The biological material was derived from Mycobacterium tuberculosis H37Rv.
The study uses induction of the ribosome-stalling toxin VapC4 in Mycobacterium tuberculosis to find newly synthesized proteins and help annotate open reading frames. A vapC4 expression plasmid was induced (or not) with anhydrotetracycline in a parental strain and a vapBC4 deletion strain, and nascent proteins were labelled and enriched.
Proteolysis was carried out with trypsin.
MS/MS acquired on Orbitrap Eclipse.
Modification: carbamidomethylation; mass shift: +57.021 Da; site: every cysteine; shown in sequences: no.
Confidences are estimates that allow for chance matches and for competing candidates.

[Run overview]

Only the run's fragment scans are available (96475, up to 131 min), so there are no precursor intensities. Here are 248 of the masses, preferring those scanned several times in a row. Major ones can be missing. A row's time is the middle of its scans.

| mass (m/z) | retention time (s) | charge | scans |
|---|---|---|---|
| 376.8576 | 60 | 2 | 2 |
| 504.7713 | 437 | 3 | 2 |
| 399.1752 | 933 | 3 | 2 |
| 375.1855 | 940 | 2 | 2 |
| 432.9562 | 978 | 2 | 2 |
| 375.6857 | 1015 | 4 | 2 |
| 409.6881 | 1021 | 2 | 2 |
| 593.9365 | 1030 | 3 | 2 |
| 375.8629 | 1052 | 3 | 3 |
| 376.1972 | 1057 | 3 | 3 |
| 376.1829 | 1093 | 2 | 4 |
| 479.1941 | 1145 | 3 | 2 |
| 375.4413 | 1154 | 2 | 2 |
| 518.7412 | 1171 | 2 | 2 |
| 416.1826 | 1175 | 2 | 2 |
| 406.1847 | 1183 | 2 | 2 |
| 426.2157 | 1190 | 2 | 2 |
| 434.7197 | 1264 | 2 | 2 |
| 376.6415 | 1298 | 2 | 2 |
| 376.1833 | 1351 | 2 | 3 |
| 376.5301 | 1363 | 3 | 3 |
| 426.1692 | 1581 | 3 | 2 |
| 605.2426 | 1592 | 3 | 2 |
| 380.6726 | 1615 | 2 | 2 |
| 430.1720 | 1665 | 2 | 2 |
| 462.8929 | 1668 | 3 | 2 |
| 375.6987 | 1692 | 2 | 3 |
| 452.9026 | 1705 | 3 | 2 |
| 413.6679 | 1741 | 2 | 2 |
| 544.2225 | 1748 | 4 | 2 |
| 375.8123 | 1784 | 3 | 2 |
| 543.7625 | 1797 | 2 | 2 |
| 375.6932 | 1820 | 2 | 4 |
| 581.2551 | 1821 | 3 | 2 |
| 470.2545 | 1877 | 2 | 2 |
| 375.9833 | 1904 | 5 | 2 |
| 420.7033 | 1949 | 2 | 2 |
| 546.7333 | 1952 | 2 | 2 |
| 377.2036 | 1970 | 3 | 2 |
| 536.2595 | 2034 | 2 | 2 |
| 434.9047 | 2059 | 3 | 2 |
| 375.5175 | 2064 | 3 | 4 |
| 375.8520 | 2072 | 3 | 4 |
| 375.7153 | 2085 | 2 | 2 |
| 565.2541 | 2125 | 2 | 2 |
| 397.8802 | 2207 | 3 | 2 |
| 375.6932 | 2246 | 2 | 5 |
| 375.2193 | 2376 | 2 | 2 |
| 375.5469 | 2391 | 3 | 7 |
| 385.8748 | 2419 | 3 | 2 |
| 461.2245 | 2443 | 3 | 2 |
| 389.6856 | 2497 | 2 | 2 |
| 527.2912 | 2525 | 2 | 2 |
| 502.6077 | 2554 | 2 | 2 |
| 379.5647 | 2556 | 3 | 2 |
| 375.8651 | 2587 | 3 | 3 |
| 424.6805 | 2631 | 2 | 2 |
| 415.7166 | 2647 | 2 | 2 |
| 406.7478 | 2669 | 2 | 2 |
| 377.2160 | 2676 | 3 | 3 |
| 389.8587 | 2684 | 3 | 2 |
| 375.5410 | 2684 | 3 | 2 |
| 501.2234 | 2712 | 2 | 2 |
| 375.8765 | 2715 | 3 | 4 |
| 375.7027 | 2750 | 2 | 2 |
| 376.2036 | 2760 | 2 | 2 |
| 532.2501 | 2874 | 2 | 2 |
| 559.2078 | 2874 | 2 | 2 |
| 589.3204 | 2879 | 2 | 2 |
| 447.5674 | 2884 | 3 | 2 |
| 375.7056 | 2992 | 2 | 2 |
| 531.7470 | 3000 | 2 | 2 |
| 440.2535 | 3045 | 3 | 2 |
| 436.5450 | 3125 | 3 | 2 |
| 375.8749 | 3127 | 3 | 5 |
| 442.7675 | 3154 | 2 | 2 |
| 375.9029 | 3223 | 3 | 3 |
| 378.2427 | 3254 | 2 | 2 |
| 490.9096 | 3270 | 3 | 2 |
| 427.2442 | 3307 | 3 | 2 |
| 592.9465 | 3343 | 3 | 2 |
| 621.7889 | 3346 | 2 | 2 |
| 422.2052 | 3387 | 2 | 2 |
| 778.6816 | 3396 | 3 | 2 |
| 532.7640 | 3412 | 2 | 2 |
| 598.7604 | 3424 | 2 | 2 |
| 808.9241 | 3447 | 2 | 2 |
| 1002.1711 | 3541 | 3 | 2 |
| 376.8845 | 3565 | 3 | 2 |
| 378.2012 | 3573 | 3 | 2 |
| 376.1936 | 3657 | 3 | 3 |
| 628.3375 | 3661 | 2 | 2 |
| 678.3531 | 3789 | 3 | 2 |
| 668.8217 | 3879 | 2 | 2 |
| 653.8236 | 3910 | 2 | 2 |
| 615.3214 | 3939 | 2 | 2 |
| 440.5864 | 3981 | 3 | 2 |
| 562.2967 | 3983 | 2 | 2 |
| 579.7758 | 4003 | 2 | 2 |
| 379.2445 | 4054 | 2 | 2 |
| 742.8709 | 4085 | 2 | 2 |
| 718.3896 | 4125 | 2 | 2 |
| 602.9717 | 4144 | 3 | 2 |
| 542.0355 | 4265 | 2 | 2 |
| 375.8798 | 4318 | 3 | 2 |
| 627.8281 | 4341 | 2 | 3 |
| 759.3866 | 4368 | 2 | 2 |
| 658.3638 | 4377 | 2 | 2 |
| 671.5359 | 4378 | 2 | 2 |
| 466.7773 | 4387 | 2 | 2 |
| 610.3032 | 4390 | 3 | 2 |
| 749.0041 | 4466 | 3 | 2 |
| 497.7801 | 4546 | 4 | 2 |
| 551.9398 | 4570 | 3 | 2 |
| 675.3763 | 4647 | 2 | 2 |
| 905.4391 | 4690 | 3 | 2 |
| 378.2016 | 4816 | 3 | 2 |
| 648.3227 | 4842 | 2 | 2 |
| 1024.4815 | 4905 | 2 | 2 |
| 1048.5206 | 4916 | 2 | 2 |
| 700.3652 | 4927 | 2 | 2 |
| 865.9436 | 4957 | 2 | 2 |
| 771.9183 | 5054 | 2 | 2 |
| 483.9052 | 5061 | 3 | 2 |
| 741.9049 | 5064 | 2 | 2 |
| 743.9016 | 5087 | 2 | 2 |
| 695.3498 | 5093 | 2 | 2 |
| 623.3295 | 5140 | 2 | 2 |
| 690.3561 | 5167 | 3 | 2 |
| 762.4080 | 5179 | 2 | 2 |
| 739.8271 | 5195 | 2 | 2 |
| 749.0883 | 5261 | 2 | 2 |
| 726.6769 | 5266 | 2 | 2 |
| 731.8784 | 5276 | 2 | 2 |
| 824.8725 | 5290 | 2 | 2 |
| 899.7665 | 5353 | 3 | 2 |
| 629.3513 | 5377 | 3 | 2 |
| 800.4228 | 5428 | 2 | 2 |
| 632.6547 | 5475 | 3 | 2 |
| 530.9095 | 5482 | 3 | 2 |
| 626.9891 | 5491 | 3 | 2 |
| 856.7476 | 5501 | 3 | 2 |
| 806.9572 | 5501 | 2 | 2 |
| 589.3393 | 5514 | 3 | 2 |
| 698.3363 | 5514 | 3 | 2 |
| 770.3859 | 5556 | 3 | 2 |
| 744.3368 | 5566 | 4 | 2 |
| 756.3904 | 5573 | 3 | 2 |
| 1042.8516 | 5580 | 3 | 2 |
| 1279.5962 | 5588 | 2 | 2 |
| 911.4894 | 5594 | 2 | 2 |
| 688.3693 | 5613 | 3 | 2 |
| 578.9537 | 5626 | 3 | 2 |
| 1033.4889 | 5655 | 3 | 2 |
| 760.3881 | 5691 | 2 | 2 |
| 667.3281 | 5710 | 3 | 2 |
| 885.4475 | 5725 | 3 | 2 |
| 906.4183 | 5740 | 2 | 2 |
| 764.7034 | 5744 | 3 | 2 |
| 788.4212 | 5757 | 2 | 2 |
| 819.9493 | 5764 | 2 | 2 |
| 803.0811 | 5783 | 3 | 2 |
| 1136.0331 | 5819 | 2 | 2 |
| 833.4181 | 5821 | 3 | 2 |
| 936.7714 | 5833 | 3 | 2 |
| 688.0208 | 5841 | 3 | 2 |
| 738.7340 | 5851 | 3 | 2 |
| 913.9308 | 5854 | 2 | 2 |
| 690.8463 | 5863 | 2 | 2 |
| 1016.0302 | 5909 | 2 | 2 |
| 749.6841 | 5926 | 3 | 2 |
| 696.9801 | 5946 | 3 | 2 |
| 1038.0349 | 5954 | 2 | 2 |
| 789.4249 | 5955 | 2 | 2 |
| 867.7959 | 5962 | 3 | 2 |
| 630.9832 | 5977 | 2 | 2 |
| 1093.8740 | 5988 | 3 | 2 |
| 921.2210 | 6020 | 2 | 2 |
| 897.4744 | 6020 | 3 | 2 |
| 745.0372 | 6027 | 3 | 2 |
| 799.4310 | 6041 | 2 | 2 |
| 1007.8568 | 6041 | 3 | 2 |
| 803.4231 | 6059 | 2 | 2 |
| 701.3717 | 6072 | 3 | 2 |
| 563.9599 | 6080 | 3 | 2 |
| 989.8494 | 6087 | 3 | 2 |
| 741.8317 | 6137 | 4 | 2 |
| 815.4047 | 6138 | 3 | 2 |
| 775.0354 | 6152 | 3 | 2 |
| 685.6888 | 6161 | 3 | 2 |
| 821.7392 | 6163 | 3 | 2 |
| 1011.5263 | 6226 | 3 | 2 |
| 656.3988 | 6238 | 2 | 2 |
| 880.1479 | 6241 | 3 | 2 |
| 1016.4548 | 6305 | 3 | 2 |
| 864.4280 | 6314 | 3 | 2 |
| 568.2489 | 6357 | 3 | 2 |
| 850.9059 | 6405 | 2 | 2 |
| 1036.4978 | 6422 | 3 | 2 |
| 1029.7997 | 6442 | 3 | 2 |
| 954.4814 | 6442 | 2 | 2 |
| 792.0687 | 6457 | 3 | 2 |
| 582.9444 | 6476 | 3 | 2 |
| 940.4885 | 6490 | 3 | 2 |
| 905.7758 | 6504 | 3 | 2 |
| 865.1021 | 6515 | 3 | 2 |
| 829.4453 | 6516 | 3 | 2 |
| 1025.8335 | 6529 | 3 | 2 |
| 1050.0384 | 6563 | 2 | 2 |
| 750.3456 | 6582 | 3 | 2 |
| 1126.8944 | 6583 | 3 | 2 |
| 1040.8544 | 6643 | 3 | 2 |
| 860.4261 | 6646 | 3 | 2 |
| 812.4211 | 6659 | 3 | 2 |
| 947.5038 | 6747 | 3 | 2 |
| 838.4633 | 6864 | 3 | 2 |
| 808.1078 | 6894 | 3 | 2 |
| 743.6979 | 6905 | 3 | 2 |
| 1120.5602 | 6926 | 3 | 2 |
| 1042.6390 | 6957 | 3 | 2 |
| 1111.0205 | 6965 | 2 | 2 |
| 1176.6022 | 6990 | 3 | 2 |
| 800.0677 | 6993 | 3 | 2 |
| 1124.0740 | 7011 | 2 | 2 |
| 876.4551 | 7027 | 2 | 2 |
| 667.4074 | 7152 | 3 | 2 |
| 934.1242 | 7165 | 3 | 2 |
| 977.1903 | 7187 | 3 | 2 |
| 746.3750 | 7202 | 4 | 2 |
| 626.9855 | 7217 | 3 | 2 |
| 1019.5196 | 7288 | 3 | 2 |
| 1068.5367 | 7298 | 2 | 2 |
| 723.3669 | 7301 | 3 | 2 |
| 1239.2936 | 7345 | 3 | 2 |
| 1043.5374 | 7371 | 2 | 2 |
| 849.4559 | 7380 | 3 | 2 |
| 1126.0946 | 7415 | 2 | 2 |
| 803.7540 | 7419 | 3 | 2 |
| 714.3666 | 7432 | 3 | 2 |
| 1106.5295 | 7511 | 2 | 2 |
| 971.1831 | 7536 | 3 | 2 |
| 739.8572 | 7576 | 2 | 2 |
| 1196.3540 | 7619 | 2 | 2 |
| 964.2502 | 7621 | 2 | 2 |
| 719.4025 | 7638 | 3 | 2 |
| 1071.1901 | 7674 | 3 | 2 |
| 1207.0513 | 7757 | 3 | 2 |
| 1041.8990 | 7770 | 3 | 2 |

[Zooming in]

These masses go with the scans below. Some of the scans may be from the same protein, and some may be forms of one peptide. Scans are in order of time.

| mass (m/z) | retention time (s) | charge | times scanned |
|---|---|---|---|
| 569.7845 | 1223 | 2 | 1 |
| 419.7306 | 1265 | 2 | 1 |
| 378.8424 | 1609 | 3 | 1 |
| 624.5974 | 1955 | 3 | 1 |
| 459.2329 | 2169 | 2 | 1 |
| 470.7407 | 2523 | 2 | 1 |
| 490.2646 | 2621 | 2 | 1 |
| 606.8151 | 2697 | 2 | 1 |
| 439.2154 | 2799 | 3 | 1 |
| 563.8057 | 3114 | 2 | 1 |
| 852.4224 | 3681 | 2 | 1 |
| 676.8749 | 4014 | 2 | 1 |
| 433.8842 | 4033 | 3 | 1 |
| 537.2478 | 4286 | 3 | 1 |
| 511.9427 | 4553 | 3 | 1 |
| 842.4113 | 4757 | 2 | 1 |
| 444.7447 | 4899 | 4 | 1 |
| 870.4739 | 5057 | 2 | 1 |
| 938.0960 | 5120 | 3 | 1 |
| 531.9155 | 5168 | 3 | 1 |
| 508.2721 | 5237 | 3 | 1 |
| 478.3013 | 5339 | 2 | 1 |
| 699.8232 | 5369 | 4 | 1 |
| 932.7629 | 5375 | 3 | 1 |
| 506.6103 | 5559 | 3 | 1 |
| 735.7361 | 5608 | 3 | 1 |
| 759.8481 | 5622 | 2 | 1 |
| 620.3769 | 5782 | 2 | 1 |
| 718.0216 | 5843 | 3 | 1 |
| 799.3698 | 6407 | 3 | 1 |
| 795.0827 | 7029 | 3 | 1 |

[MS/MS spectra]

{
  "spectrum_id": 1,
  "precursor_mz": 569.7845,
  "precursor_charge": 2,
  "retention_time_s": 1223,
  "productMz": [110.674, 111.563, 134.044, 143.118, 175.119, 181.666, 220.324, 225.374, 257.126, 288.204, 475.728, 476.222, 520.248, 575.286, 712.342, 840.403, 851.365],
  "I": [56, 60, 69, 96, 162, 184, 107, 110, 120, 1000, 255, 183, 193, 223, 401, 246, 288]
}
Ranking:
#1 VAQQHDGDLR	99%
Source protein: Putative glutamate--cysteine ligase 2 (Rv0433, P9WPK9)
Fragment matches:
| m/z | ion |
|---|---|
| 175.119 | y(1) |
| 288.204 | y(2) |
| 575.286 | y(5) |
| 712.342 | y(6) |
| 840.403 | y(7) |
| 520.248 | y(9)++ |
| 851.365 | b(8) |
| 475.728 | y(8)-H2O++ |
| 476.222 | y(8)-NH3++ |
| 143.118 | a(2) |
| 257.126 | internal QQ |

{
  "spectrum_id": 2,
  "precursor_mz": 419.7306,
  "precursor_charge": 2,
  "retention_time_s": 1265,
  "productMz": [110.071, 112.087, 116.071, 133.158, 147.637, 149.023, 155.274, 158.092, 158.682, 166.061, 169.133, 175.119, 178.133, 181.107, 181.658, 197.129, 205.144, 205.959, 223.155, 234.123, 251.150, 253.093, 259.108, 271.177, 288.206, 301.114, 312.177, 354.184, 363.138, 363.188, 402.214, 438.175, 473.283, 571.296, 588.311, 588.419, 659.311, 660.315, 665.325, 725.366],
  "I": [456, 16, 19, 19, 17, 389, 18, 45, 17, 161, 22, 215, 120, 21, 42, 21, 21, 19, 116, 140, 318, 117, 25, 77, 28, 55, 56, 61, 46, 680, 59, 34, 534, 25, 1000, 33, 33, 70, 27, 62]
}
Ranking:
#1 LHQPSTR	70%
Source protein: Uncharacterized protein (ERS007657_00405, A0A0T9BZM5), if the peptide is right
Fragment matches:
| m/z | ion |
|---|---|
| 175.119 | y(1) |
| 588.311 | y(5) |
| 725.366 | y(6) |
| 363.188 | y(6)++ |
| 251.150 | b(2) |
| 158.092 | y(1)-NH3 |
| 354.184 | y(6)-H2O++ |
| 223.155 | a(2) |
| 110.071 | H immonium |
| 112.087 | R-NH3 immonium |

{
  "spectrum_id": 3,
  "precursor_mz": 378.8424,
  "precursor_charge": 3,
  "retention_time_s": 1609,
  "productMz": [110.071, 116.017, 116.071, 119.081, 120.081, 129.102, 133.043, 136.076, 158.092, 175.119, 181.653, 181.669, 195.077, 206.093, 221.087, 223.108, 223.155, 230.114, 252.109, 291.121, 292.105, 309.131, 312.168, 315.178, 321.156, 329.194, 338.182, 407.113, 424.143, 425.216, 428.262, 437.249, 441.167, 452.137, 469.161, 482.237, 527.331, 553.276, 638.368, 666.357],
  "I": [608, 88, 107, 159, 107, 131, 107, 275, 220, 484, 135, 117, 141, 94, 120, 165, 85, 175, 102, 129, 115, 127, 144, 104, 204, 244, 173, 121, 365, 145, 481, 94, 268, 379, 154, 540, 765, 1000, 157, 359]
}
Ranking:
#1 CGNHLAGSYR	99%
Source protein: Probable PhiRv1 integrase (Rv1586c, O06604)
Fragment matches:
| m/z | ion |
|---|---|
| 175.119 | y(1) |
| 338.182 | y(2) |
| 425.216 | y(3) |
| 482.237 | y(4) |
| 553.276 | y(5) |
| 666.357 | y(6) |
| 469.161 | b(4) |
| 158.092 | y(1)-NH3 |
| 321.156 | y(2)-NH3 |
| 452.137 | b(4)-NH3 |
| 133.043 | a(1) |
| 441.167 | a(4) |
| 252.109 | internal NH |
| 309.131 | internal GNH |
| 110.071 | H immonium |
| 136.076 | Y immonium |

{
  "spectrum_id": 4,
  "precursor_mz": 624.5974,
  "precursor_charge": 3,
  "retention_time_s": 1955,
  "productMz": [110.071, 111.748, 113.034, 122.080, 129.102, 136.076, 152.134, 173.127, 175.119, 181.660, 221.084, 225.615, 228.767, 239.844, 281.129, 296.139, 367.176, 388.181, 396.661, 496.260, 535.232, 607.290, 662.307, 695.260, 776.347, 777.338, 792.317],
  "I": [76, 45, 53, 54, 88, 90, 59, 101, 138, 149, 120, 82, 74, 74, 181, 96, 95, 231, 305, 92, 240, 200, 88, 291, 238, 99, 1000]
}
Ranking:
#1 QAGGHQVDATDPCCAER	90%
Source protein: Uncharacterized protein (Rv3897c, O07036)
Fragment matches:
| m/z | ion |
|---|---|
| 175.119 | y(1) |
| 535.232 | y(4) |
| 695.260 | y(5) |
| 792.317 | y(6) |
| 396.661 | y(6)++ |
| 296.139 | b(4)-H2O |
| 281.129 | b(6)-H2O++ |
| 388.181 | b(8)-H2O++ |
| 110.071 | H immonium |

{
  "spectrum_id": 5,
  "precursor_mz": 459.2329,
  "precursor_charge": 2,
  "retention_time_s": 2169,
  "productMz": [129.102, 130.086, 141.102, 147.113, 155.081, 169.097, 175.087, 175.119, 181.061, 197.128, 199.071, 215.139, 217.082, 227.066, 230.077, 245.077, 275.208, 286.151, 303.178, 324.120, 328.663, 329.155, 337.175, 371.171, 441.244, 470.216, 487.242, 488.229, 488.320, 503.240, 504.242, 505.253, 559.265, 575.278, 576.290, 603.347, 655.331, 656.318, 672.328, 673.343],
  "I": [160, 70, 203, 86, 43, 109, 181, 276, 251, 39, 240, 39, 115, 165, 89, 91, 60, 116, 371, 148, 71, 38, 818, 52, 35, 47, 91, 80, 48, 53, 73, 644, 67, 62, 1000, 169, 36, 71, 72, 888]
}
Ranking: unassigned

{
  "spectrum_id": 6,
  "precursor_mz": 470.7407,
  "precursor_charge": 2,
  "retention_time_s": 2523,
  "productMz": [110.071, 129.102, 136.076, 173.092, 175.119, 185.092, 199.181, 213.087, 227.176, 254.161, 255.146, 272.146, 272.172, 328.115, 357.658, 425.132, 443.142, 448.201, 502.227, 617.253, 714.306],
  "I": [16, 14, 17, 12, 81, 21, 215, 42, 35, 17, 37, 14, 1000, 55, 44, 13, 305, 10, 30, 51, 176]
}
Ranking:
#1 LLPDDDPR	99%
Source protein: Conserved protein (Rv1871c, P95144)
Fragment matches:
| m/z | ion |
|---|---|
| 175.119 | y(1) |
| 272.172 | y(2) |
| 502.227 | y(4) |
| 617.253 | y(5) |
| 714.306 | y(6) |
| 357.658 | y(6)++ |
| 227.176 | b(2) |
| 254.161 | y(2)-H2O |
| 255.146 | y(2)-NH3 |
| 199.181 | a(2) |
| 185.092 | internal PD-CO |
| 213.087 | internal PD |
| 328.115 | internal PDD |
| 443.142 | internal PDDD |

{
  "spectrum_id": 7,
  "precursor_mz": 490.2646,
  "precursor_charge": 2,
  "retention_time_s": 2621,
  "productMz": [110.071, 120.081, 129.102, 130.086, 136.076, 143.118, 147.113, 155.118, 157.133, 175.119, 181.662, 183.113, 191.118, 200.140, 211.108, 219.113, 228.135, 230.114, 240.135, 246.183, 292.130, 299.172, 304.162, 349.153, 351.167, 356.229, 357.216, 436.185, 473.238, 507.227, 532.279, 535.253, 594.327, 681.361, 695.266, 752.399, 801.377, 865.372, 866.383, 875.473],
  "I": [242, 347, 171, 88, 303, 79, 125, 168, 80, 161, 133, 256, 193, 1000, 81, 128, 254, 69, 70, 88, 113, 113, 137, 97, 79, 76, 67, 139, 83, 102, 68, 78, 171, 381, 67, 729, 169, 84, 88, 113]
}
Ranking:
#1 NLASGYQVK	99%
Source protein: Biotin-dependent 3-methylcrotonyl-coenzyme A carboxylase alpha1 subunit (accA2, P71538)
Fragment matches:
| m/z | ion |
|---|---|
| 147.113 | y(1) |
| 246.183 | y(2) |
| 594.327 | y(5) |
| 681.361 | y(6) |
| 752.399 | y(7) |
| 228.135 | b(2) |
| 299.172 | b(3) |
| 129.102 | y(1)-H2O |
| 130.086 | y(1)-NH3 |
| 356.229 | y(3)-H2O |
| 357.216 | y(3)-NH3 |
| 211.108 | b(2)-NH3 |
| 200.140 | a(2) |
| 292.130 | internal YQ |
| 349.153 | internal GYQ |
| 436.185 | internal SGYQ |
| 136.076 | Y immonium |

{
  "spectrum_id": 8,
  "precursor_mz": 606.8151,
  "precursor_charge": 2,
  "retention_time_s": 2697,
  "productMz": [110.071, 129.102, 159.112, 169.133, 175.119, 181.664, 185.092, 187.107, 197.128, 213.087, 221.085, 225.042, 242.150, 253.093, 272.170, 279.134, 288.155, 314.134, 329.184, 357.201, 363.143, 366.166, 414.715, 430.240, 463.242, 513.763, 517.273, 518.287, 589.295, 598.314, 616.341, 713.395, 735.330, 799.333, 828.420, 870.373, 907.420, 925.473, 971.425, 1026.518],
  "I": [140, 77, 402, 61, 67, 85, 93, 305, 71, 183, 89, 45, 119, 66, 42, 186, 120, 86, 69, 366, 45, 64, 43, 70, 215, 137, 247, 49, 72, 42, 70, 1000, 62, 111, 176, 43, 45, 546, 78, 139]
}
Ranking:
#1 SVTPDPVSGTPR	99%
Source protein: Uncharacterized protein (Rv3897c, O07036)
Fragment matches:
| m/z | ion |
|---|---|
| 175.119 | y(1) |
| 272.170 | y(2) |
| 430.240 | y(4) |
| 517.273 | y(5) |
| 616.341 | y(6) |
| 713.395 | y(7) |
| 357.201 | y(7)++ |
| 828.420 | y(8) |
| 414.715 | y(8)++ |
| 925.473 | y(9) |
| 463.242 | y(9)++ |
| 1026.518 | y(10) |
| 513.763 | y(10)++ |
| 187.107 | b(2) |
| 288.155 | b(3) |
| 159.112 | a(2) |
| 169.133 | internal PV-CO |
| 185.092 | internal PD-CO |
| 197.128 | internal PV |
| 213.087 | internal PD |
| 314.134 | internal TPD |

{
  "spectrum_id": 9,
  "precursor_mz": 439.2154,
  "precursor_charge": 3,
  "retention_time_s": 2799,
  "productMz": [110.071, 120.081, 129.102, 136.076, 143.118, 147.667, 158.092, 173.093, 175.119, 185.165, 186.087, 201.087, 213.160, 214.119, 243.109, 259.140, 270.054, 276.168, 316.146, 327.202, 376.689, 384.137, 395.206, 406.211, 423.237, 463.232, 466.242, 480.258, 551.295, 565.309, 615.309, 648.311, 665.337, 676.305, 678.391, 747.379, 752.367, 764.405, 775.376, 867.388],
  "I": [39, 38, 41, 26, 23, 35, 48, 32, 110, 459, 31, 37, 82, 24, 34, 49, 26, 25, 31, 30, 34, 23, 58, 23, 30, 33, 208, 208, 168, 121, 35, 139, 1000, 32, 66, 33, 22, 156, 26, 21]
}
Ranking:
#1 TGIIDHM(ox)DEIR	60%
Source protein: Putative glutamate--cysteine ligase 2 (Rv0433, P9WPK9), if the peptide is right
Fragment matches:
| m/z | ion |
|---|---|
| 175.119 | y(1) |
| 158.092 | y(1)-NH3 |
| 615.309 | y(5)-CH4SO |
| 752.367 | y(6)-CH4SO |
| 110.071 | H immonium |
Looks chimeric with: LVNAGFTR (2+), giving b(2) 213.160, y(2) 276.168, b(3) 327.202, y(3) 423.237, y(4) 480.258, y(5) 551.295, y(6) 665.337, y(7) 764.405

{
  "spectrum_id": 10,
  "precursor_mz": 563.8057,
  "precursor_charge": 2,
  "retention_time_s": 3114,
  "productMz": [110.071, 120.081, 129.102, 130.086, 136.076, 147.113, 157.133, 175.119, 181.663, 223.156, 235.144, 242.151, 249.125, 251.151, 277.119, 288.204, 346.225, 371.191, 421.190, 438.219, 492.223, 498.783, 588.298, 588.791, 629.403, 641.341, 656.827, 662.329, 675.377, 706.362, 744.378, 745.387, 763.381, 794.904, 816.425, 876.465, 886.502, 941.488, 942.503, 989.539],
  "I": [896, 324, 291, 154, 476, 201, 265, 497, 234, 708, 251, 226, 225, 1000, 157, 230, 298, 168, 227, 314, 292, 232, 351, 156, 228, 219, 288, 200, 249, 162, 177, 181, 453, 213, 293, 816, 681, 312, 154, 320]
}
Ranking:
#1 HLLTGLAGCGK	99%
Source protein: Probable PhiRv1 integrase (Rv1586c, O06604)
Fragment matches:
| m/z | ion |
|---|---|
| 147.113 | y(1) |
| 421.190 | y(4) |
| 492.223 | y(5) |
| 662.329 | y(7) |
| 763.381 | y(8) |
| 876.465 | y(9) |
| 989.539 | y(10) |
| 251.151 | b(2) |
| 129.102 | y(1)-H2O |
| 130.086 | y(1)-NH3 |
| 346.225 | b(3)-H2O |
| 223.156 | a(2) |
| 242.151 | internal GLA |
| 110.071 | H immonium |

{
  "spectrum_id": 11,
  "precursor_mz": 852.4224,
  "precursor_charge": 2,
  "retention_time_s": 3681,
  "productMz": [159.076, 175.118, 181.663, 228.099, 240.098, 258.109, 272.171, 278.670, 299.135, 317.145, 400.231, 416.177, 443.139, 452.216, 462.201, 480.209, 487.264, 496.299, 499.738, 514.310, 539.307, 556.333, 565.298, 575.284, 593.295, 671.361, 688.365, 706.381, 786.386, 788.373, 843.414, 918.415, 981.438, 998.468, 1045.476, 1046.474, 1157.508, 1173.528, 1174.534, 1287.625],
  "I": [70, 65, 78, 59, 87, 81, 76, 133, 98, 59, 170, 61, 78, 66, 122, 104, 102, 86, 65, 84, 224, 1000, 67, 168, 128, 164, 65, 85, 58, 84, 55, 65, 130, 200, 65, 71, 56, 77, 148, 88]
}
Ranking:
#1 SGTAYLLPDDDPRQR	99%
Source protein: Conserved protein (Rv1871c, P95144)
Fragment matches:
| m/z | ion |
|---|---|
| 175.118 | y(1) |
| 556.333 | y(4) |
| 671.361 | y(5) |
| 786.386 | y(6) |
| 998.468 | y(8) |
| 499.738 | y(8)++ |
| 317.145 | b(4) |
| 480.209 | b(5) |
| 593.295 | b(6) |
| 706.381 | b(7) |
| 539.307 | y(4)-NH3 |
| 981.438 | y(8)-NH3 |
| 228.099 | b(3)-H2O |
| 299.135 | b(4)-H2O |
| 462.201 | b(5)-H2O |
| 575.284 | b(6)-H2O |
| 688.365 | b(7)-H2O |
| 452.216 | a(5) |
| 565.298 | a(6) |
| 843.414 | precursor-H2O++ |
| 443.139 | internal PDDD |
Looks chimeric with: SAEQIQQEWDTNPR (2+), giving b(2) 159.076, y(2) 272.171, b(4) 416.177, y(4) 487.264, y(6) 788.373, y(8) 1045.476, y(9) 1173.528

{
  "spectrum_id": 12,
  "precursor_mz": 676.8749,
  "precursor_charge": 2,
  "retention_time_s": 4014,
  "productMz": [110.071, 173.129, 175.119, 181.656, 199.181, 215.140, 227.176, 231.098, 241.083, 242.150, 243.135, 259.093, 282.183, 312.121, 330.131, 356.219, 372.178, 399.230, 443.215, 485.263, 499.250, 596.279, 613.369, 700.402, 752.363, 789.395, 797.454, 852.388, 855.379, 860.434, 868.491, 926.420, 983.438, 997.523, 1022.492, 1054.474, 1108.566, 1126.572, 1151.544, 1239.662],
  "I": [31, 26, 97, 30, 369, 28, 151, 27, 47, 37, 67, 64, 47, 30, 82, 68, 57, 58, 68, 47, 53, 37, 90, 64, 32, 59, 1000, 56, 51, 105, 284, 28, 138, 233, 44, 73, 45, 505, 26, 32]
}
Ranking:
#1 IIEEAPSPLVER	99%
Source protein: Biotin-dependent 3-methylcrotonyl-coenzyme A carboxylase alpha1 subunit (accA2, P71538)
Fragment matches:
| m/z | ion |
|---|---|
| 175.119 | y(1) |
| 613.369 | y(5) |
| 700.402 | y(6) |
| 797.454 | y(7) |
| 399.230 | y(7)++ |
| 868.491 | y(8) |
| 1126.572 | y(10) |
| 1239.662 | y(11) |
| 227.176 | b(2) |
| 356.219 | b(3) |
| 485.263 | b(4) |
| 1108.566 | y(10)-H2O |
| 199.181 | a(2) |
| 215.140 | internal IE-CO |
| 231.098 | internal EE-CO |
| 241.083 | internal EE-H2O |
| 243.135 | internal IE |
| 259.093 | internal EE |
| 312.121 | internal EEA-H2O |
| 330.131 | internal EEA |
| 372.178 | internal IEE |
| 443.215 | internal IEEA |

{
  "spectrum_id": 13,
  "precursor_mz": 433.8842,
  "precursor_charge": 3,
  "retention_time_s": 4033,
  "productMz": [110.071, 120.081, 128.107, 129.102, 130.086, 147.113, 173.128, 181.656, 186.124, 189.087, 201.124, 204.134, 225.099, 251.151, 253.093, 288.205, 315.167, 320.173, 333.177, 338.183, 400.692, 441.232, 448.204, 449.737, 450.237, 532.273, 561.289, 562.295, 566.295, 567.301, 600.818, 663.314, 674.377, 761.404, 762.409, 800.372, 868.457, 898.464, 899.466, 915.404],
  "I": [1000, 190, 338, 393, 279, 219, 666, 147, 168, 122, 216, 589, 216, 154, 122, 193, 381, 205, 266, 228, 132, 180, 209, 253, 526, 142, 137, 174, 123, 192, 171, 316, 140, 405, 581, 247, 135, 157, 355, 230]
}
Ranking:
#1 TGIIDHMDEIR	99%
Source protein: Putative glutamate--cysteine ligase 2 (Rv0433, P9WPK9)
Fragment matches:
| m/z | ion |
|---|---|
| 288.205 | y(2) |
| 532.273 | y(4) |
| 663.314 | y(5) |
| 800.372 | y(6) |
| 400.692 | y(6)++ |
| 915.404 | y(7) |
| 110.071 | H immonium |

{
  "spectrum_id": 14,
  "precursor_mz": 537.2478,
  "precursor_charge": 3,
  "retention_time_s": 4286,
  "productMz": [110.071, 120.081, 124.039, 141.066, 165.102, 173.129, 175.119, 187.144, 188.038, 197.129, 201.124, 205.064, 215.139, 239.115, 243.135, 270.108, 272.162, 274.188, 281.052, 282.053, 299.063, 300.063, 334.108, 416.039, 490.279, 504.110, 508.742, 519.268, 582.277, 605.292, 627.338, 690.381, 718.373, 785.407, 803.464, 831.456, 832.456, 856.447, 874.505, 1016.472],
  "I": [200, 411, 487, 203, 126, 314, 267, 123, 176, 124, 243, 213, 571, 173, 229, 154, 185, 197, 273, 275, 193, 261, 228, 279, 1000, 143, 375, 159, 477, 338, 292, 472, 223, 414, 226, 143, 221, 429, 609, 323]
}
Ranking:
#1 GM(ox)ELFCAGTHPFAR	99%
Source protein: Putative glutamate--cysteine ligase 2 (Rv0433, P9WPK9)
Fragment matches:
| m/z | ion |
|---|---|
| 175.119 | y(1) |
| 490.279 | y(4) |
| 627.338 | y(5) |
| 785.407 | y(7) |
| 856.447 | y(8) |
| 1016.472 | y(9) |
| 508.742 | y(9)++ |
| 582.277 | y(10)++ |
| 205.064 | b(2) |
| 334.108 | b(3) |
| 141.066 | b(2)-CH4SO |
| 270.108 | b(3)-CH4SO |
| 110.071 | H immonium |
| 120.081 | F immonium |
Looks chimeric with: SLALSEVTVR (2+), giving b(2) 201.124, b(3) 272.162, y(2) 274.188, y(6) 690.381, y(7) 803.464, y(8) 874.505

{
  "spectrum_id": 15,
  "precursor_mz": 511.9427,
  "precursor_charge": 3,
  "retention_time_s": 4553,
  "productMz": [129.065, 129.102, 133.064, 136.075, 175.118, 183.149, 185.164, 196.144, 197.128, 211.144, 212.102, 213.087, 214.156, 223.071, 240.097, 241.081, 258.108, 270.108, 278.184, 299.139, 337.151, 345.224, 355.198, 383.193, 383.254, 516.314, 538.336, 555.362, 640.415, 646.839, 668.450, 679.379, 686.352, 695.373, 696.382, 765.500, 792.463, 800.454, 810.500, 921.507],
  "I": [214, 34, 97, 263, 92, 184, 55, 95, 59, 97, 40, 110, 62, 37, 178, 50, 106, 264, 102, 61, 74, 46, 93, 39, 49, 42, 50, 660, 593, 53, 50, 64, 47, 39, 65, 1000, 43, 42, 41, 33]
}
Ranking:
#1 QLPMTM(ox)LETIGRK	45%
#2 QLPM(ox)TMLETIGRK	15%
#3 RNAHERPAPRSSR	10%
Source protein: Conserved protein (Rv1871c, P95144), if the peptide is right
Fragment matches for the leading candidate:
| m/z | ion |
|---|---|
| 646.839 | y(11)++ |
| 129.102 | y(1)-H2O |
| 214.156 | a(2) |

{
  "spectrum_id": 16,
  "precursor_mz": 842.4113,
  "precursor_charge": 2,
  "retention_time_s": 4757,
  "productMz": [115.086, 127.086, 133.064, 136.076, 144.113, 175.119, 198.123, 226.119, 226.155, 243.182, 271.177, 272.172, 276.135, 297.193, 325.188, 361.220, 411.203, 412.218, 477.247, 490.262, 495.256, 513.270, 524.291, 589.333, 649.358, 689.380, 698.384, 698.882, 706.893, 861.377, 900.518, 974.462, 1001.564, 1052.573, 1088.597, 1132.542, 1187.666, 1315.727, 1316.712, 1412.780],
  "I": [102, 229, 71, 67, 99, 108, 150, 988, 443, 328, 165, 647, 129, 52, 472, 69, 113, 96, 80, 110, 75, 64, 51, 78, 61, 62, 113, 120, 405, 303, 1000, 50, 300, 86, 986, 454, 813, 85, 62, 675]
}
Ranking:
#1 AFGYLPGPNGPEPDPR	90%
Source protein: Probable PhiRv1 integrase (Rv1586c, O06604)
Fragment matches:
| m/z | ion |
|---|---|
| 175.119 | y(1) |
| 272.172 | y(2) |
| 1132.542 | y(11) |
| 276.135 | b(3) |
| 136.076 | Y immonium |

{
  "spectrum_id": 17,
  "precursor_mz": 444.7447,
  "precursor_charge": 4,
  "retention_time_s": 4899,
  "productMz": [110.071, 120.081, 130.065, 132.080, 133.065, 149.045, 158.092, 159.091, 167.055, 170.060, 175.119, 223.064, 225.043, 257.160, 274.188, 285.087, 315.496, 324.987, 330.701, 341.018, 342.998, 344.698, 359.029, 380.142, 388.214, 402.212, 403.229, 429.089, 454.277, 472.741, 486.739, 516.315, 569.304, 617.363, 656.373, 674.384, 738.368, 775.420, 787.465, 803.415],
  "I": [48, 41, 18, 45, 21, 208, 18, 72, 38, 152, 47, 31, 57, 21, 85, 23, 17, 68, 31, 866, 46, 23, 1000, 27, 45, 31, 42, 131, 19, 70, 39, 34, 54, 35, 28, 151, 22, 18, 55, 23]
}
Ranking:
#1 WDIRPSPHLGTLEVR	99%
Source protein: Putative glutamate--cysteine ligase 2 (Rv0433, P9WPK9)
Fragment matches:
| m/z | ion |
|---|---|
| 175.119 | y(1) |
| 274.188 | y(2) |
| 403.229 | y(3) |
| 516.315 | y(4) |
| 617.363 | y(5) |
| 674.384 | y(6) |
| 787.465 | y(7) |
| 158.092 | y(1)-NH3 |
| 257.160 | y(2)-NH3 |
| 656.373 | y(6)-H2O |
| 486.739 | b(8)-NH3++ |
| 110.071 | H immonium |
| 159.091 | W immonium |

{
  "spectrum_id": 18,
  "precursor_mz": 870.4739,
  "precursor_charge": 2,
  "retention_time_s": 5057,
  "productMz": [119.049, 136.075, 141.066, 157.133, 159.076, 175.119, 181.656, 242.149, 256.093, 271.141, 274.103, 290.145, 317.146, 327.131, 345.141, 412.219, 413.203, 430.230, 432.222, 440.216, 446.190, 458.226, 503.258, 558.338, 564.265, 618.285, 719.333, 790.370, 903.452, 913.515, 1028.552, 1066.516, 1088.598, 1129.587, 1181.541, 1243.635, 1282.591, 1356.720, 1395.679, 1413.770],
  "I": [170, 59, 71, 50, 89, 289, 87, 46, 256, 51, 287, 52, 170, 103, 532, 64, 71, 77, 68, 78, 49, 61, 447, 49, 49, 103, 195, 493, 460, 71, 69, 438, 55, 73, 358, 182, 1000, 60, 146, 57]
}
Ranking:
#1 IGAAALNTDQNIAGALAR	90%
Source protein: Polyprenol-phosphate-mannose-dependent alpha-(1-2)-phosphatidylinositol mannoside mannosyltransferase (Rv2181, P9WMZ9)
Fragment matches:
| m/z | ion |
|---|---|
| 175.119 | y(1) |
| 558.338 | y(6) |
| 913.515 | y(9) |
| 1028.552 | y(10) |
| 1129.587 | y(11) |
| 1243.635 | y(12) |
| 1356.720 | y(13) |
| 242.149 | b(3) |
Looks chimeric with: GTDAITDYLATDAAADR (2+), giving b(2) 159.076, b(3) 274.103, y(2) 290.145, b(4) 345.141, y(4) 432.222, b(5) 458.226, y(5) 503.258, y(6) 618.285, y(7) 719.333, y(8) 790.370, y(9) 903.452, y(10) 1066.516, y(11) 1181.541, y(12) 1282.591, y(13) 1395.679

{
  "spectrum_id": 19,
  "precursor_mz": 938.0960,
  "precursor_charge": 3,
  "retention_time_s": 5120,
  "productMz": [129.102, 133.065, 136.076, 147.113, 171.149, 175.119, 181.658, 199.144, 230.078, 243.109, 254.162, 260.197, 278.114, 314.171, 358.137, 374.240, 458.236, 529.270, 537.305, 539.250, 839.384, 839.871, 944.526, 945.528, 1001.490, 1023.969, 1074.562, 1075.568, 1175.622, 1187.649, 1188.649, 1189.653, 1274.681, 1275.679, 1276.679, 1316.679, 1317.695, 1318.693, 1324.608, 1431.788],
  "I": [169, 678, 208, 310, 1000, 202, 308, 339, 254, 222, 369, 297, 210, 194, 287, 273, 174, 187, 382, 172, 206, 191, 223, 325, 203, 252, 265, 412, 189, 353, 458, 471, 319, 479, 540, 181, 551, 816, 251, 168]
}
Ranking:
#1 VVDNQFWM(ox)VSEHGEHSDYVYNIK	90%
Source protein: Conserved protein (Rv1871c, P95144)
Fragment matches:
| m/z | ion |
|---|---|
| 147.113 | y(1) |
| 260.197 | y(2) |
| 374.240 | y(3) |
| 537.305 | y(4) |
| 1001.490 | y(8) |
| 1324.608 | y(11) |
| 839.384 | y(14)++ |
| 199.144 | b(2) |
| 314.171 | b(3) |
| 129.102 | y(1)-H2O |
| 539.250 | b(5)-NH3 |
| 171.149 | a(2) |
| 358.137 | internal DNQ |
| 136.076 | Y immonium |

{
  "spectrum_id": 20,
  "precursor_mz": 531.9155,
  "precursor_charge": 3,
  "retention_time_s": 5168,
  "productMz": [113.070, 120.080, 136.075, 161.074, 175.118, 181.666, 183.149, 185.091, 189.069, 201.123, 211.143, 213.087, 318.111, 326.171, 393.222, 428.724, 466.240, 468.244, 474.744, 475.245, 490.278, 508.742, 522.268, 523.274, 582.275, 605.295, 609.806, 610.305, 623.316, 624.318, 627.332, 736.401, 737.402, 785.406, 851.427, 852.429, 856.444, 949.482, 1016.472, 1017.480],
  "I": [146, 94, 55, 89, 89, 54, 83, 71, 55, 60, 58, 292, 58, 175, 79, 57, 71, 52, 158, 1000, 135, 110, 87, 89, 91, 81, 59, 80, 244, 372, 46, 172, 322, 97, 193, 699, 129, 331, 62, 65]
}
Compared with scan 14, the neutral mass is about 16.00 Da lighter. Recurring here: that scan's y(1), y(4), y(5), y(7), y(8), y(9), y(9)++ and y(10)++. Moved by the same mass: scan 14's b(2) to 189.069, b(3) to 318.111.
Ranking:
#1 GMELFCAGTHPFAR	99%
Source protein: Putative glutamate--cysteine ligase 2 (Rv0433, P9WPK9)
Fragment matches:
| m/z | ion |
|---|---|
| 175.118 | y(1) |
| 393.222 | y(3) |
| 490.278 | y(4) |
| 627.332 | y(5) |
| 785.406 | y(7) |
| 856.444 | y(8) |
| 428.724 | y(8)++ |
| 1016.472 | y(9) |
| 508.742 | y(9)++ |
| 582.275 | y(10)++ |
| 189.069 | b(2) |
| 318.111 | b(3) |
| 610.305 | y(5)-NH3 |
| 161.074 | a(2) |
| 120.080 | F immonium |
| 1017.480 | y(9) iso1 |
Looks chimeric with: LPDITEFAR (2+), giving b(2) 211.143, b(3) 326.171, y(4) 522.268, y(5) 623.316, y(6) 736.401, y(7) 851.427

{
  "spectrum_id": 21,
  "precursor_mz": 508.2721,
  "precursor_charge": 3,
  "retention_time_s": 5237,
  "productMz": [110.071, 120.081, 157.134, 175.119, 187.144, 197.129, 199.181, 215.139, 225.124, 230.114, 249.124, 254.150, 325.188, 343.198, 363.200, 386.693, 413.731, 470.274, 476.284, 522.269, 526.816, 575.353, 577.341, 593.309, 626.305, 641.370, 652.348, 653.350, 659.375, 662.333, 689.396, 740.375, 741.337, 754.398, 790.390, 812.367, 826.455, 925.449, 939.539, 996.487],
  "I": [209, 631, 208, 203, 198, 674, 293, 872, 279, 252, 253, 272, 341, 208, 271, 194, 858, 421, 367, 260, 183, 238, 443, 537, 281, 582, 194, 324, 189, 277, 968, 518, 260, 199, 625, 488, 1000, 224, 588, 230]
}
Ranking:
#1 LSAIAAALADAEHNR	90%
Source protein: Biotin-dependent 3-methylcrotonyl-coenzyme A carboxylase alpha1 subunit (accA2, P71538)
Fragment matches:
| m/z | ion |
|---|---|
| 175.119 | y(1) |
| 626.305 | y(5) |
| 741.337 | y(6) |
| 812.367 | y(7) |
| 925.449 | y(8) |
| 996.487 | y(9) |
| 254.150 | b(3)-H2O |
| 110.071 | H immonium |
Looks chimeric with: EIGATIIHNVITSR (3+), giving y(3) 363.200, y(4) 476.284, y(5) 575.353, y(6) 689.396, y(7) 826.455, y(8) 939.539

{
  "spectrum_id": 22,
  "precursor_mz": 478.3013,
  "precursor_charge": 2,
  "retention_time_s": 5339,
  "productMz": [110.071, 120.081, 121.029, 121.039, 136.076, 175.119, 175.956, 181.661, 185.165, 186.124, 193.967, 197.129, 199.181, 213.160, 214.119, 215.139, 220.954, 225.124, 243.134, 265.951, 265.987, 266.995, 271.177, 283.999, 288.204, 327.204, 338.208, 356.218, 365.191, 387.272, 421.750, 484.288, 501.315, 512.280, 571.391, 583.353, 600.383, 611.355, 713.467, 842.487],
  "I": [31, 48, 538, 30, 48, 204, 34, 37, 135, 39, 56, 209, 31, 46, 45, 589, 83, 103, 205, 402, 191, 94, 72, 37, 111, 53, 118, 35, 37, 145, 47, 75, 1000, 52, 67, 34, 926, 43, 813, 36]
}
Ranking:
#1 ELLVNVLR	99%
Source protein: Biotin-dependent 3-methylcrotonyl-coenzyme A carboxylase alpha1 subunit (accA2, P71538)
Fragment matches:
| m/z | ion |
|---|---|
| 175.119 | y(1) |
| 288.204 | y(2) |
| 387.272 | y(3) |
| 501.315 | y(4) |
| 600.383 | y(5) |
| 713.467 | y(6) |
| 243.134 | b(2) |
| 356.218 | b(3) |
| 271.177 | y(2)-NH3 |
| 484.288 | y(4)-NH3 |
| 583.353 | y(5)-NH3 |
| 225.124 | b(2)-H2O |
| 338.208 | b(3)-H2O |
| 215.139 | a(2) |
| 185.165 | internal LV-CO |
| 186.124 | internal VN-CO |
| 213.160 | internal LV |
| 214.119 | internal VN |
| 327.204 | internal LVN |

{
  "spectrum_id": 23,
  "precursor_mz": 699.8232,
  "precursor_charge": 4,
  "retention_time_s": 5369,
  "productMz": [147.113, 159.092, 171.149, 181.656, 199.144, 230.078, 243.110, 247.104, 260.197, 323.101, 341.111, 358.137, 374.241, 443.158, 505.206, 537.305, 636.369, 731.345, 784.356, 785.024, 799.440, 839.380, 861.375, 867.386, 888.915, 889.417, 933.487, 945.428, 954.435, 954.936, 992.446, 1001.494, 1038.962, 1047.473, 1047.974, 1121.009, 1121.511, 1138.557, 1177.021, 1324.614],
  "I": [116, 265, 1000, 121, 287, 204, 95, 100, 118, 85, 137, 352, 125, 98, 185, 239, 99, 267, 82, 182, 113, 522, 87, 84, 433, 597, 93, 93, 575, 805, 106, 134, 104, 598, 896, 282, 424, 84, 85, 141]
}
Against scan 19, the neutral mass is about 16.00 Da lighter. Recurring here: that scan's b(2), y(1), y(2), y(3), y(4), y(8), y(11) and y(14)++.
Ranking:
#1 VVDNQFWMVSEHGEHSDYVYNIK	99%
Source protein: Conserved protein (Rv1871c, P95144)
Fragment matches:
| m/z | ion |
|---|---|
| 147.113 | y(1) |
| 260.197 | y(2) |
| 374.241 | y(3) |
| 537.305 | y(4) |
| 636.369 | y(5) |
| 799.440 | y(6) |
| 1001.494 | y(8) |
| 1138.557 | y(9) |
| 1324.614 | y(11) |
| 731.345 | y(12)++ |
| 839.380 | y(14)++ |
| 888.915 | y(15)++ |
| 954.435 | y(16)++ |
| 1047.473 | y(17)++ |
| 1121.009 | y(18)++ |
| 199.144 | b(2) |
| 889.417 | b(7) |
| 945.428 | y(16)-H2O++ |
| 1038.962 | y(17)-NH3++ |
| 171.149 | a(2) |
| 230.078 | internal DN |
| 243.110 | internal NQ |
| 358.137 | internal DNQ |
| 505.206 | internal DNQF |
| 159.092 | W immonium |
| 954.936 | y(16)++ iso1 |
| 1047.974 | y(17)++ iso1 |
| 1121.511 | y(18)++ iso1 |

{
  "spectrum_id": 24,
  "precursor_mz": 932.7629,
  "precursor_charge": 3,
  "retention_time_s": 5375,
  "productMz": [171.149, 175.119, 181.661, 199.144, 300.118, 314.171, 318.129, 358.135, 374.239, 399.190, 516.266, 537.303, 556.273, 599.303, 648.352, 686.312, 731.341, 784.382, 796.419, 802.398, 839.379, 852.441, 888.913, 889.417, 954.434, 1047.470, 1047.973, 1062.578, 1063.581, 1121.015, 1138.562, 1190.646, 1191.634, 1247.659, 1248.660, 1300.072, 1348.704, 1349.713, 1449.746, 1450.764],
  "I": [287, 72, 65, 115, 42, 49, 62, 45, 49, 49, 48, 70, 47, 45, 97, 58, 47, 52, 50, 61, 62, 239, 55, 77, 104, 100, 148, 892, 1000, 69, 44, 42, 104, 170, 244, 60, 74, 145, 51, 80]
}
The same neutral mass as scan 23, in a different charge state and at about the same time. Recurring here: that scan's y(4), y(9), y(12)++, y(14)++, y(15)++, y(16)++, y(17)++ and y(18)++.
Ranking:
#1 VVDNQFWMVSEHGEHSDYVYNIK	99%
Source protein: Conserved protein (Rv1871c, P95144)
Fragment matches:
| m/z | ion |
|---|---|
| 374.239 | y(3) |
| 537.303 | y(4) |
| 1138.562 | y(9) |
| 731.341 | y(12)++ |
| 839.379 | y(14)++ |
| 888.913 | y(15)++ |
| 954.434 | y(16)++ |
| 1047.470 | y(17)++ |
| 1121.015 | y(18)++ |
| 199.144 | b(2) |
| 314.171 | b(3) |
| 556.273 | b(5) |
| 889.417 | b(7) |
| 686.312 | b(6)-NH3 |
| 171.149 | a(2) |
| 358.135 | internal DNQ |
| 1047.973 | y(17)++ iso1 |
Looks chimeric with: VVSETTGQPIGFGMSVVR (2+), giving y(1) 175.119, b(5) 516.266, y(6) 648.352, b(8) 802.398, y(8) 852.441, y(10) 1062.578, y(12) 1247.659, y(13) 1348.704, y(14) 1449.746

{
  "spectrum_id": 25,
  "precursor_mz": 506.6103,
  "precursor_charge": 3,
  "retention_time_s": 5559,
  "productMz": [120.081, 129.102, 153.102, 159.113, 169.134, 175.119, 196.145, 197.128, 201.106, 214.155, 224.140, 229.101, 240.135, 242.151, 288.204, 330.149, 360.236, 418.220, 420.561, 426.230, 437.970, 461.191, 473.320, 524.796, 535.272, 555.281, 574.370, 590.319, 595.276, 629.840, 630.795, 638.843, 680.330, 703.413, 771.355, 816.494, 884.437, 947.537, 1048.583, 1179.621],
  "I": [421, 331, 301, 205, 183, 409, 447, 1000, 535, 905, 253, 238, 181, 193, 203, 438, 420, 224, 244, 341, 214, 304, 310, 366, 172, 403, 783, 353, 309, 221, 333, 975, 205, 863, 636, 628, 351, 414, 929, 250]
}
Ranking:
#1 QLPMTMLETIGRK	99%
Source protein: Conserved protein (Rv1871c, P95144)
Fragment matches:
| m/z | ion |
|---|---|
| 360.236 | y(3) |
| 473.320 | y(4) |
| 574.370 | y(5) |
| 703.413 | y(6) |
| 816.494 | y(7) |
| 947.537 | y(8) |
| 1048.583 | y(9) |
| 524.796 | y(9)++ |
| 1179.621 | y(10) |
| 590.319 | y(10)++ |
| 638.843 | y(11)++ |
| 426.230 | y(11)+++ |
| 242.151 | b(2) |
| 129.102 | y(1)-H2O |
| 629.840 | y(11)-H2O++ |
| 224.140 | b(2)-H2O |
| 214.155 | a(2) |
| 201.106 | internal PM-CO |
| 229.101 | internal PM |
| 330.149 | internal PMT |
| 461.191 | internal PMTM |

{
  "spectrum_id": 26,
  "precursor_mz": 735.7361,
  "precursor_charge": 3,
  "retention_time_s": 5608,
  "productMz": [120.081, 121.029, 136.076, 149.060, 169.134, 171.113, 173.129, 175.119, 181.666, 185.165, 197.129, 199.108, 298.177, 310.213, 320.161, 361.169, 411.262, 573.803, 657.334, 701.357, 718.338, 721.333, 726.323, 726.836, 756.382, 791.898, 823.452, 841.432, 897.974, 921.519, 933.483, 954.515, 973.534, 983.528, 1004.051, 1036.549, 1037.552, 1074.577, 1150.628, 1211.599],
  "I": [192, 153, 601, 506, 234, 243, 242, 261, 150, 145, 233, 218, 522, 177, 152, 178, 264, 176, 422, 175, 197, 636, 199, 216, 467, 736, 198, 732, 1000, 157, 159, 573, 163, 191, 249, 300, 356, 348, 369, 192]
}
Ranking:
#1 TPVILVAGQDHTDEVTGALLR	90%
Source protein: Zinc chaperone Rv0106 (Rv0106, P9WPI5)
Fragment matches:
| m/z | ion |
|---|---|
| 175.119 | y(1) |
| 973.534 | y(9) |
| 1074.577 | y(10) |
| 756.382 | y(14)++ |
| 791.898 | y(15)++ |
| 841.432 | y(16)++ |
| 897.974 | y(17)++ |
| 954.515 | y(18)++ |
| 1004.051 | y(19)++ |
| 199.108 | b(2) |
| 298.177 | b(3) |
| 411.262 | b(4) |
| 171.113 | a(2) |
| 169.134 | internal PV-CO |
| 197.129 | internal PV |
| 310.213 | internal PVI |

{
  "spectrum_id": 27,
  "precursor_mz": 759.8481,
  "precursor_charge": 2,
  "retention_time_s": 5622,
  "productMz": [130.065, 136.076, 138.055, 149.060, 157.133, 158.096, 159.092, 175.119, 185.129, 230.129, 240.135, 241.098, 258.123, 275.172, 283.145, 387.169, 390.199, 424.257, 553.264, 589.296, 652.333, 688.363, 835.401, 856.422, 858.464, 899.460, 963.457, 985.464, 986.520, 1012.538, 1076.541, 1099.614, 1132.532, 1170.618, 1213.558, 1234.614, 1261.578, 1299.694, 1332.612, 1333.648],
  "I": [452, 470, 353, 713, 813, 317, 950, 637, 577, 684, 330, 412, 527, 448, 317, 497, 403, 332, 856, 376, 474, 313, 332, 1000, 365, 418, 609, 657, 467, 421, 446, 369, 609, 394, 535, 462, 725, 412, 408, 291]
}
Ranking:
#1 WAEFEGFVYDQK	99%
Source protein: Putative glutamate--cysteine ligase 2 (Rv0433, P9WPK9)
Fragment matches:
| m/z | ion |
|---|---|
| 275.172 | y(2) |
| 390.199 | y(3) |
| 553.264 | y(4) |
| 652.333 | y(5) |
| 856.422 | y(7) |
| 985.464 | y(8) |
| 1132.532 | y(9) |
| 1261.578 | y(10) |
| 1332.612 | y(11) |
| 258.123 | b(2) |
| 387.169 | b(3) |
| 230.129 | a(2) |
| 136.076 | Y immonium |
| 159.092 | W immonium |
Looks chimeric with: AIVSAIQM(ox)VADIDR (2+), giving y(1) 175.119, b(2) 185.129, y(5) 589.296, y(6) 688.363, y(7) 835.401, y(8) 963.457, y(9) 1076.541, y(11) 1234.614

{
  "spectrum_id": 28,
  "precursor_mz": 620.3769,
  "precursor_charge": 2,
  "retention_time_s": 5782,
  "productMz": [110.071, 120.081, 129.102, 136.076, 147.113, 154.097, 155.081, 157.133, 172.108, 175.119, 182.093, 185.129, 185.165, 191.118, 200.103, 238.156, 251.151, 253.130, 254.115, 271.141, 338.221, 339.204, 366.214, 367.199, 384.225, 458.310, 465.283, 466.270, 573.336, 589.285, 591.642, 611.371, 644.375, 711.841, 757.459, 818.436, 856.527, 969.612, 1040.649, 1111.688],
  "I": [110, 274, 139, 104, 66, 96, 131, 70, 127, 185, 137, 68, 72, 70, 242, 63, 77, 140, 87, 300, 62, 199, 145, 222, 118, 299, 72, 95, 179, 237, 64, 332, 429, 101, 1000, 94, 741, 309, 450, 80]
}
Ranking:
#1 QAALVLADALVR	99%
Source protein: Biotin-dependent 3-methylcrotonyl-coenzyme A carboxylase alpha1 subunit (accA2, P71538)
Fragment matches:
| m/z | ion |
|---|---|
| 175.119 | y(1) |
| 458.310 | y(4) |
| 573.336 | y(5) |
| 644.375 | y(6) |
| 757.459 | y(7) |
| 856.527 | y(8) |
| 969.612 | y(9) |
| 1040.649 | y(10) |
| 1111.688 | y(11) |
| 200.103 | b(2) |
| 271.141 | b(3) |
| 384.225 | b(4) |
| 182.093 | b(2)-H2O |
| 253.130 | b(3)-H2O |
| 254.115 | b(3)-NH3 |
| 366.214 | b(4)-H2O |
| 367.199 | b(4)-NH3 |
| 465.283 | b(5)-H2O |
| 466.270 | b(5)-NH3 |
| 172.108 | a(2) |
| 611.371 | precursor-H2O++ |
| 157.133 | internal AL-CO |
| 185.129 | internal AL |

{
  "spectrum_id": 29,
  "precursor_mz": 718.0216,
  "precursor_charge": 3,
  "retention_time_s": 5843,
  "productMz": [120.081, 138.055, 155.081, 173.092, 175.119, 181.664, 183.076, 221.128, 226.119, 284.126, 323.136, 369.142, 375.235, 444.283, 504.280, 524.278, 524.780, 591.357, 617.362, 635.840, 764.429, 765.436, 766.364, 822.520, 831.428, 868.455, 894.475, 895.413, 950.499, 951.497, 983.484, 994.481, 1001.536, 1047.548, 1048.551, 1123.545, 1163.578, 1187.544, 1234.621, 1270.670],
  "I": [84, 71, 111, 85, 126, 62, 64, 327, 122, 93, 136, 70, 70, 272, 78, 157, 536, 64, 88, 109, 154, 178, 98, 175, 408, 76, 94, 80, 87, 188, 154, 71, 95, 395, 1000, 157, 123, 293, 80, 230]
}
Ranking:
#1 AM(ox)M(ox)FQQLPTAGLPFHFQR	60%
Source protein: Putative glutamate--cysteine ligase 2 (Rv0433, P9WPK9), if the peptide is right
Fragment matches:
| m/z | ion |
|---|---|
| 175.119 | y(1) |
| 831.428 | y(6) |
| 1001.536 | y(8) |
| 1270.670 | y(11) |
| 635.840 | y(11)++ |
| 155.081 | b(2)-CH4SO |
| 120.081 | F immonium |
Looks chimeric with: EAADPGEFLESLR (2+), giving y(3) 375.235, y(4) 504.280, y(5) 617.362, y(6) 764.429, y(8) 950.499, y(9) 1047.548

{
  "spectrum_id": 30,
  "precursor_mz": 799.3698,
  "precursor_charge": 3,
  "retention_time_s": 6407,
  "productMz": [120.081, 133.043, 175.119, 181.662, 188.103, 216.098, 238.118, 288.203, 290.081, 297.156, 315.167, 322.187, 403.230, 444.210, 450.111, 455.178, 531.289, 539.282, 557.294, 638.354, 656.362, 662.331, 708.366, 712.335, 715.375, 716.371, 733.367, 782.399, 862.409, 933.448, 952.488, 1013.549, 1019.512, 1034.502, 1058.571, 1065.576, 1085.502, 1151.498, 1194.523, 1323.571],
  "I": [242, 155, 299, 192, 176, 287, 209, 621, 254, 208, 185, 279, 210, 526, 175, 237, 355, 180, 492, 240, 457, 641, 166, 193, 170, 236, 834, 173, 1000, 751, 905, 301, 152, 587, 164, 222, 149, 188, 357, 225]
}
Ranking:
#1 NTVEIVSGICECTAEAMQDLR	99%
Source protein: Putative glutamate--cysteine ligase 2 (Rv0433, P9WPK9)
Fragment matches:
| m/z | ion |
|---|---|
| 175.119 | y(1) |
| 288.203 | y(2) |
| 403.230 | y(3) |
| 531.289 | y(4) |
| 662.331 | y(5) |
| 733.367 | y(6) |
| 862.409 | y(7) |
| 933.448 | y(8) |
| 1034.502 | y(9) |
| 1194.523 | y(10) |
| 1323.571 | y(11) |
| 216.098 | b(2) |
| 315.167 | b(3) |
| 444.210 | b(4) |
| 557.294 | b(5) |
| 656.362 | b(6) |
| 297.156 | b(3)-H2O |
| 539.282 | b(5)-H2O |
| 638.354 | b(6)-H2O |
| 782.399 | b(8)-H2O |
| 188.103 | a(2) |
| 290.081 | internal CE |
| 450.111 | internal CEC |
| 133.043 | C(cam) immonium |

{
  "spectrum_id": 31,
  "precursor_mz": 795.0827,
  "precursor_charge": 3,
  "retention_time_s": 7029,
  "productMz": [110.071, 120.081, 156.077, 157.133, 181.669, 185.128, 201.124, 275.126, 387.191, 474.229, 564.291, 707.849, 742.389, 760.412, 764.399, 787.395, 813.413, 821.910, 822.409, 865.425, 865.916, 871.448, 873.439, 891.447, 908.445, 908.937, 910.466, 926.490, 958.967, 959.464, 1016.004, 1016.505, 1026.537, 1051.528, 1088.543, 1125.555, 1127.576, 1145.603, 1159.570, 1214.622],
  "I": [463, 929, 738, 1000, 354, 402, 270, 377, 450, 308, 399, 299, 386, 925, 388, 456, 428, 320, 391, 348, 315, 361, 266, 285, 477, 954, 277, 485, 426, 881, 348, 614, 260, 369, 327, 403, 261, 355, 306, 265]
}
Ranking:
#1 VFDGIPLGTPQVAGMIAELSPDR	90%
Source protein: Probable PhiRv1 integrase (Rv1586c, O06604)
Fragment matches:
| m/z | ion |
|---|---|
| 474.229 | y(4) |
| 787.395 | y(7) |
| 1088.543 | y(10) |
| 1159.570 | y(11) |
| 742.389 | y(14)++ |
| 926.490 | y(18)++ |
| 120.081 | F immonium |
Looks chimeric with: ALSDLANQLFALTSSDIEASTHQPVTGLHH (4+), giving y(1) 156.077, b(2) 185.128, b(4) 387.191, y(5) 564.291, y(7) 760.412, b(8) 813.413

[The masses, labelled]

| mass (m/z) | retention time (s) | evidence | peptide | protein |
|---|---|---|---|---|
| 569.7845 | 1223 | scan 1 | VAQQHDGDLR | Rv0433 |
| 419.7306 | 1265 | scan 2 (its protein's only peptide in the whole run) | LHQPSTR (uncertain) | Uncharacterized protein (A0A0T9BZM5), if the peptide is right (rests on one peptide) |
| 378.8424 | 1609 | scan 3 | CGNHLAGSYR | Probable PhiRv1 integrase (O06604) |
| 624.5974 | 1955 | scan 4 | QAGGHQVDATDPCCAER | Uncharacterized protein (O07036) |
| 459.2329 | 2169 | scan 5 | unknown | - |
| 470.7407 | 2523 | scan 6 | LLPDDDPR | Conserved protein (P95144) |
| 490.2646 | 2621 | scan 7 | NLASGYQVK | accA2 |
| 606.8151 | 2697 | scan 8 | SVTPDPVSGTPR | Uncharacterized protein (O07036) |
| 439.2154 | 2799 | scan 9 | TGIIDHM(ox)DEIR (uncertain) | Rv0433, if the peptide is right |
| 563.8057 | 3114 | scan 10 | HLLTGLAGCGK | Probable PhiRv1 integrase (O06604) |
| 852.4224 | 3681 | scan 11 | SGTAYLLPDDDPRQR | Conserved protein (P95144) |
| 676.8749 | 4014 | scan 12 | IIEEAPSPLVER | accA2 |
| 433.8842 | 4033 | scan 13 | TGIIDHMDEIR | Rv0433 |
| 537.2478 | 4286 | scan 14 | GM(ox)ELFCAGTHPFAR | Rv0433 |
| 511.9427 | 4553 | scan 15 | QLPMTM(ox)LETIGRK (only a guess) | Conserved protein (P95144), if the peptide is right |
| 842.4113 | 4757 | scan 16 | AFGYLPGPNGPEPDPR | Probable PhiRv1 integrase (O06604) |
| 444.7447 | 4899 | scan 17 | WDIRPSPHLGTLEVR | Rv0433 |
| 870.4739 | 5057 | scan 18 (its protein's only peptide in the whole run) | IGAAALNTDQNIAGALAR | Rv2181 (rests on one peptide) |
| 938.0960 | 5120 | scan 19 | VVDNQFWM(ox)VSEHGEHSDYVYNIK | Conserved protein (P95144) |
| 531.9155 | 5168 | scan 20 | GMELFCAGTHPFAR | Rv0433 |
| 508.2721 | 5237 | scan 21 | LSAIAAALADAEHNR | accA2 |
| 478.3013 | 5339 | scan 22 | ELLVNVLR | accA2 |
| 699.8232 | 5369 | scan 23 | VVDNQFWMVSEHGEHSDYVYNIK | Conserved protein (P95144) |
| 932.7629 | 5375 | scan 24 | VVDNQFWMVSEHGEHSDYVYNIK | Conserved protein (P95144) |
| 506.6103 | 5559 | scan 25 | QLPMTMLETIGRK | Conserved protein (P95144) |
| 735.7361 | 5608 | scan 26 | TPVILVAGQDHTDEVTGALLR | Rv0106 |
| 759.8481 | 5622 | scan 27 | WAEFEGFVYDQK | Rv0433 |
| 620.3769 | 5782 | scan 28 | QAALVLADALVR | accA2 |
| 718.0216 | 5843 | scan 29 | AM(ox)M(ox)FQQLPTAGLPFHFQR (uncertain) | Rv0433, if the peptide is right |
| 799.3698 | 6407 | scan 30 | NTVEIVSGICECTAEAMQDLR | Rv0433 |
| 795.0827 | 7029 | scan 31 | VFDGIPLGTPQVAGMIAELSPDR | Probable PhiRv1 integrase (O06604) |

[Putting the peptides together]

- Scans 1, 13, 14, 17, 20, 27 and 30: 6 peptides of Putative glutamate--cysteine ligase 2 (Rv0433, P9WPK9). These scans cover residues 60-80, 94-107, 204-215, 217-242 and 355-364 of its 376 residues. Scans 9 and 29 may belong here too.
- Scans 3, 10, 16 and 31: 4 peptides of Probable PhiRv1 integrase (Rv1586c, O06604). These scans cover residues 161-176, 284-304 and 414-436 of its 469 residues.
- Scans 4 and 8: 2 peptides of Uncharacterized protein (Rv3897c, O07036). These scans cover residues 118-129 and 191-207 of its 210 residues.
- Scans 6, 11, 19, 23, 24 and 25: 4 peptides of Conserved protein (Rv1871c, P95144). These scans cover residues 26-38, 51-73 and 88-102 of its 129 residues. Scan 15 may belong here too.
- Scans 7, 12, 21, 22 and 28: 5 peptides of Biotin-dependent 3-methylcrotonyl-coenzyme A carboxylase alpha1 subunit (accA2, P71538). These scans cover residues 227-238, 401-412, 423-430, 464-478 and 493-501 of its 667 residues.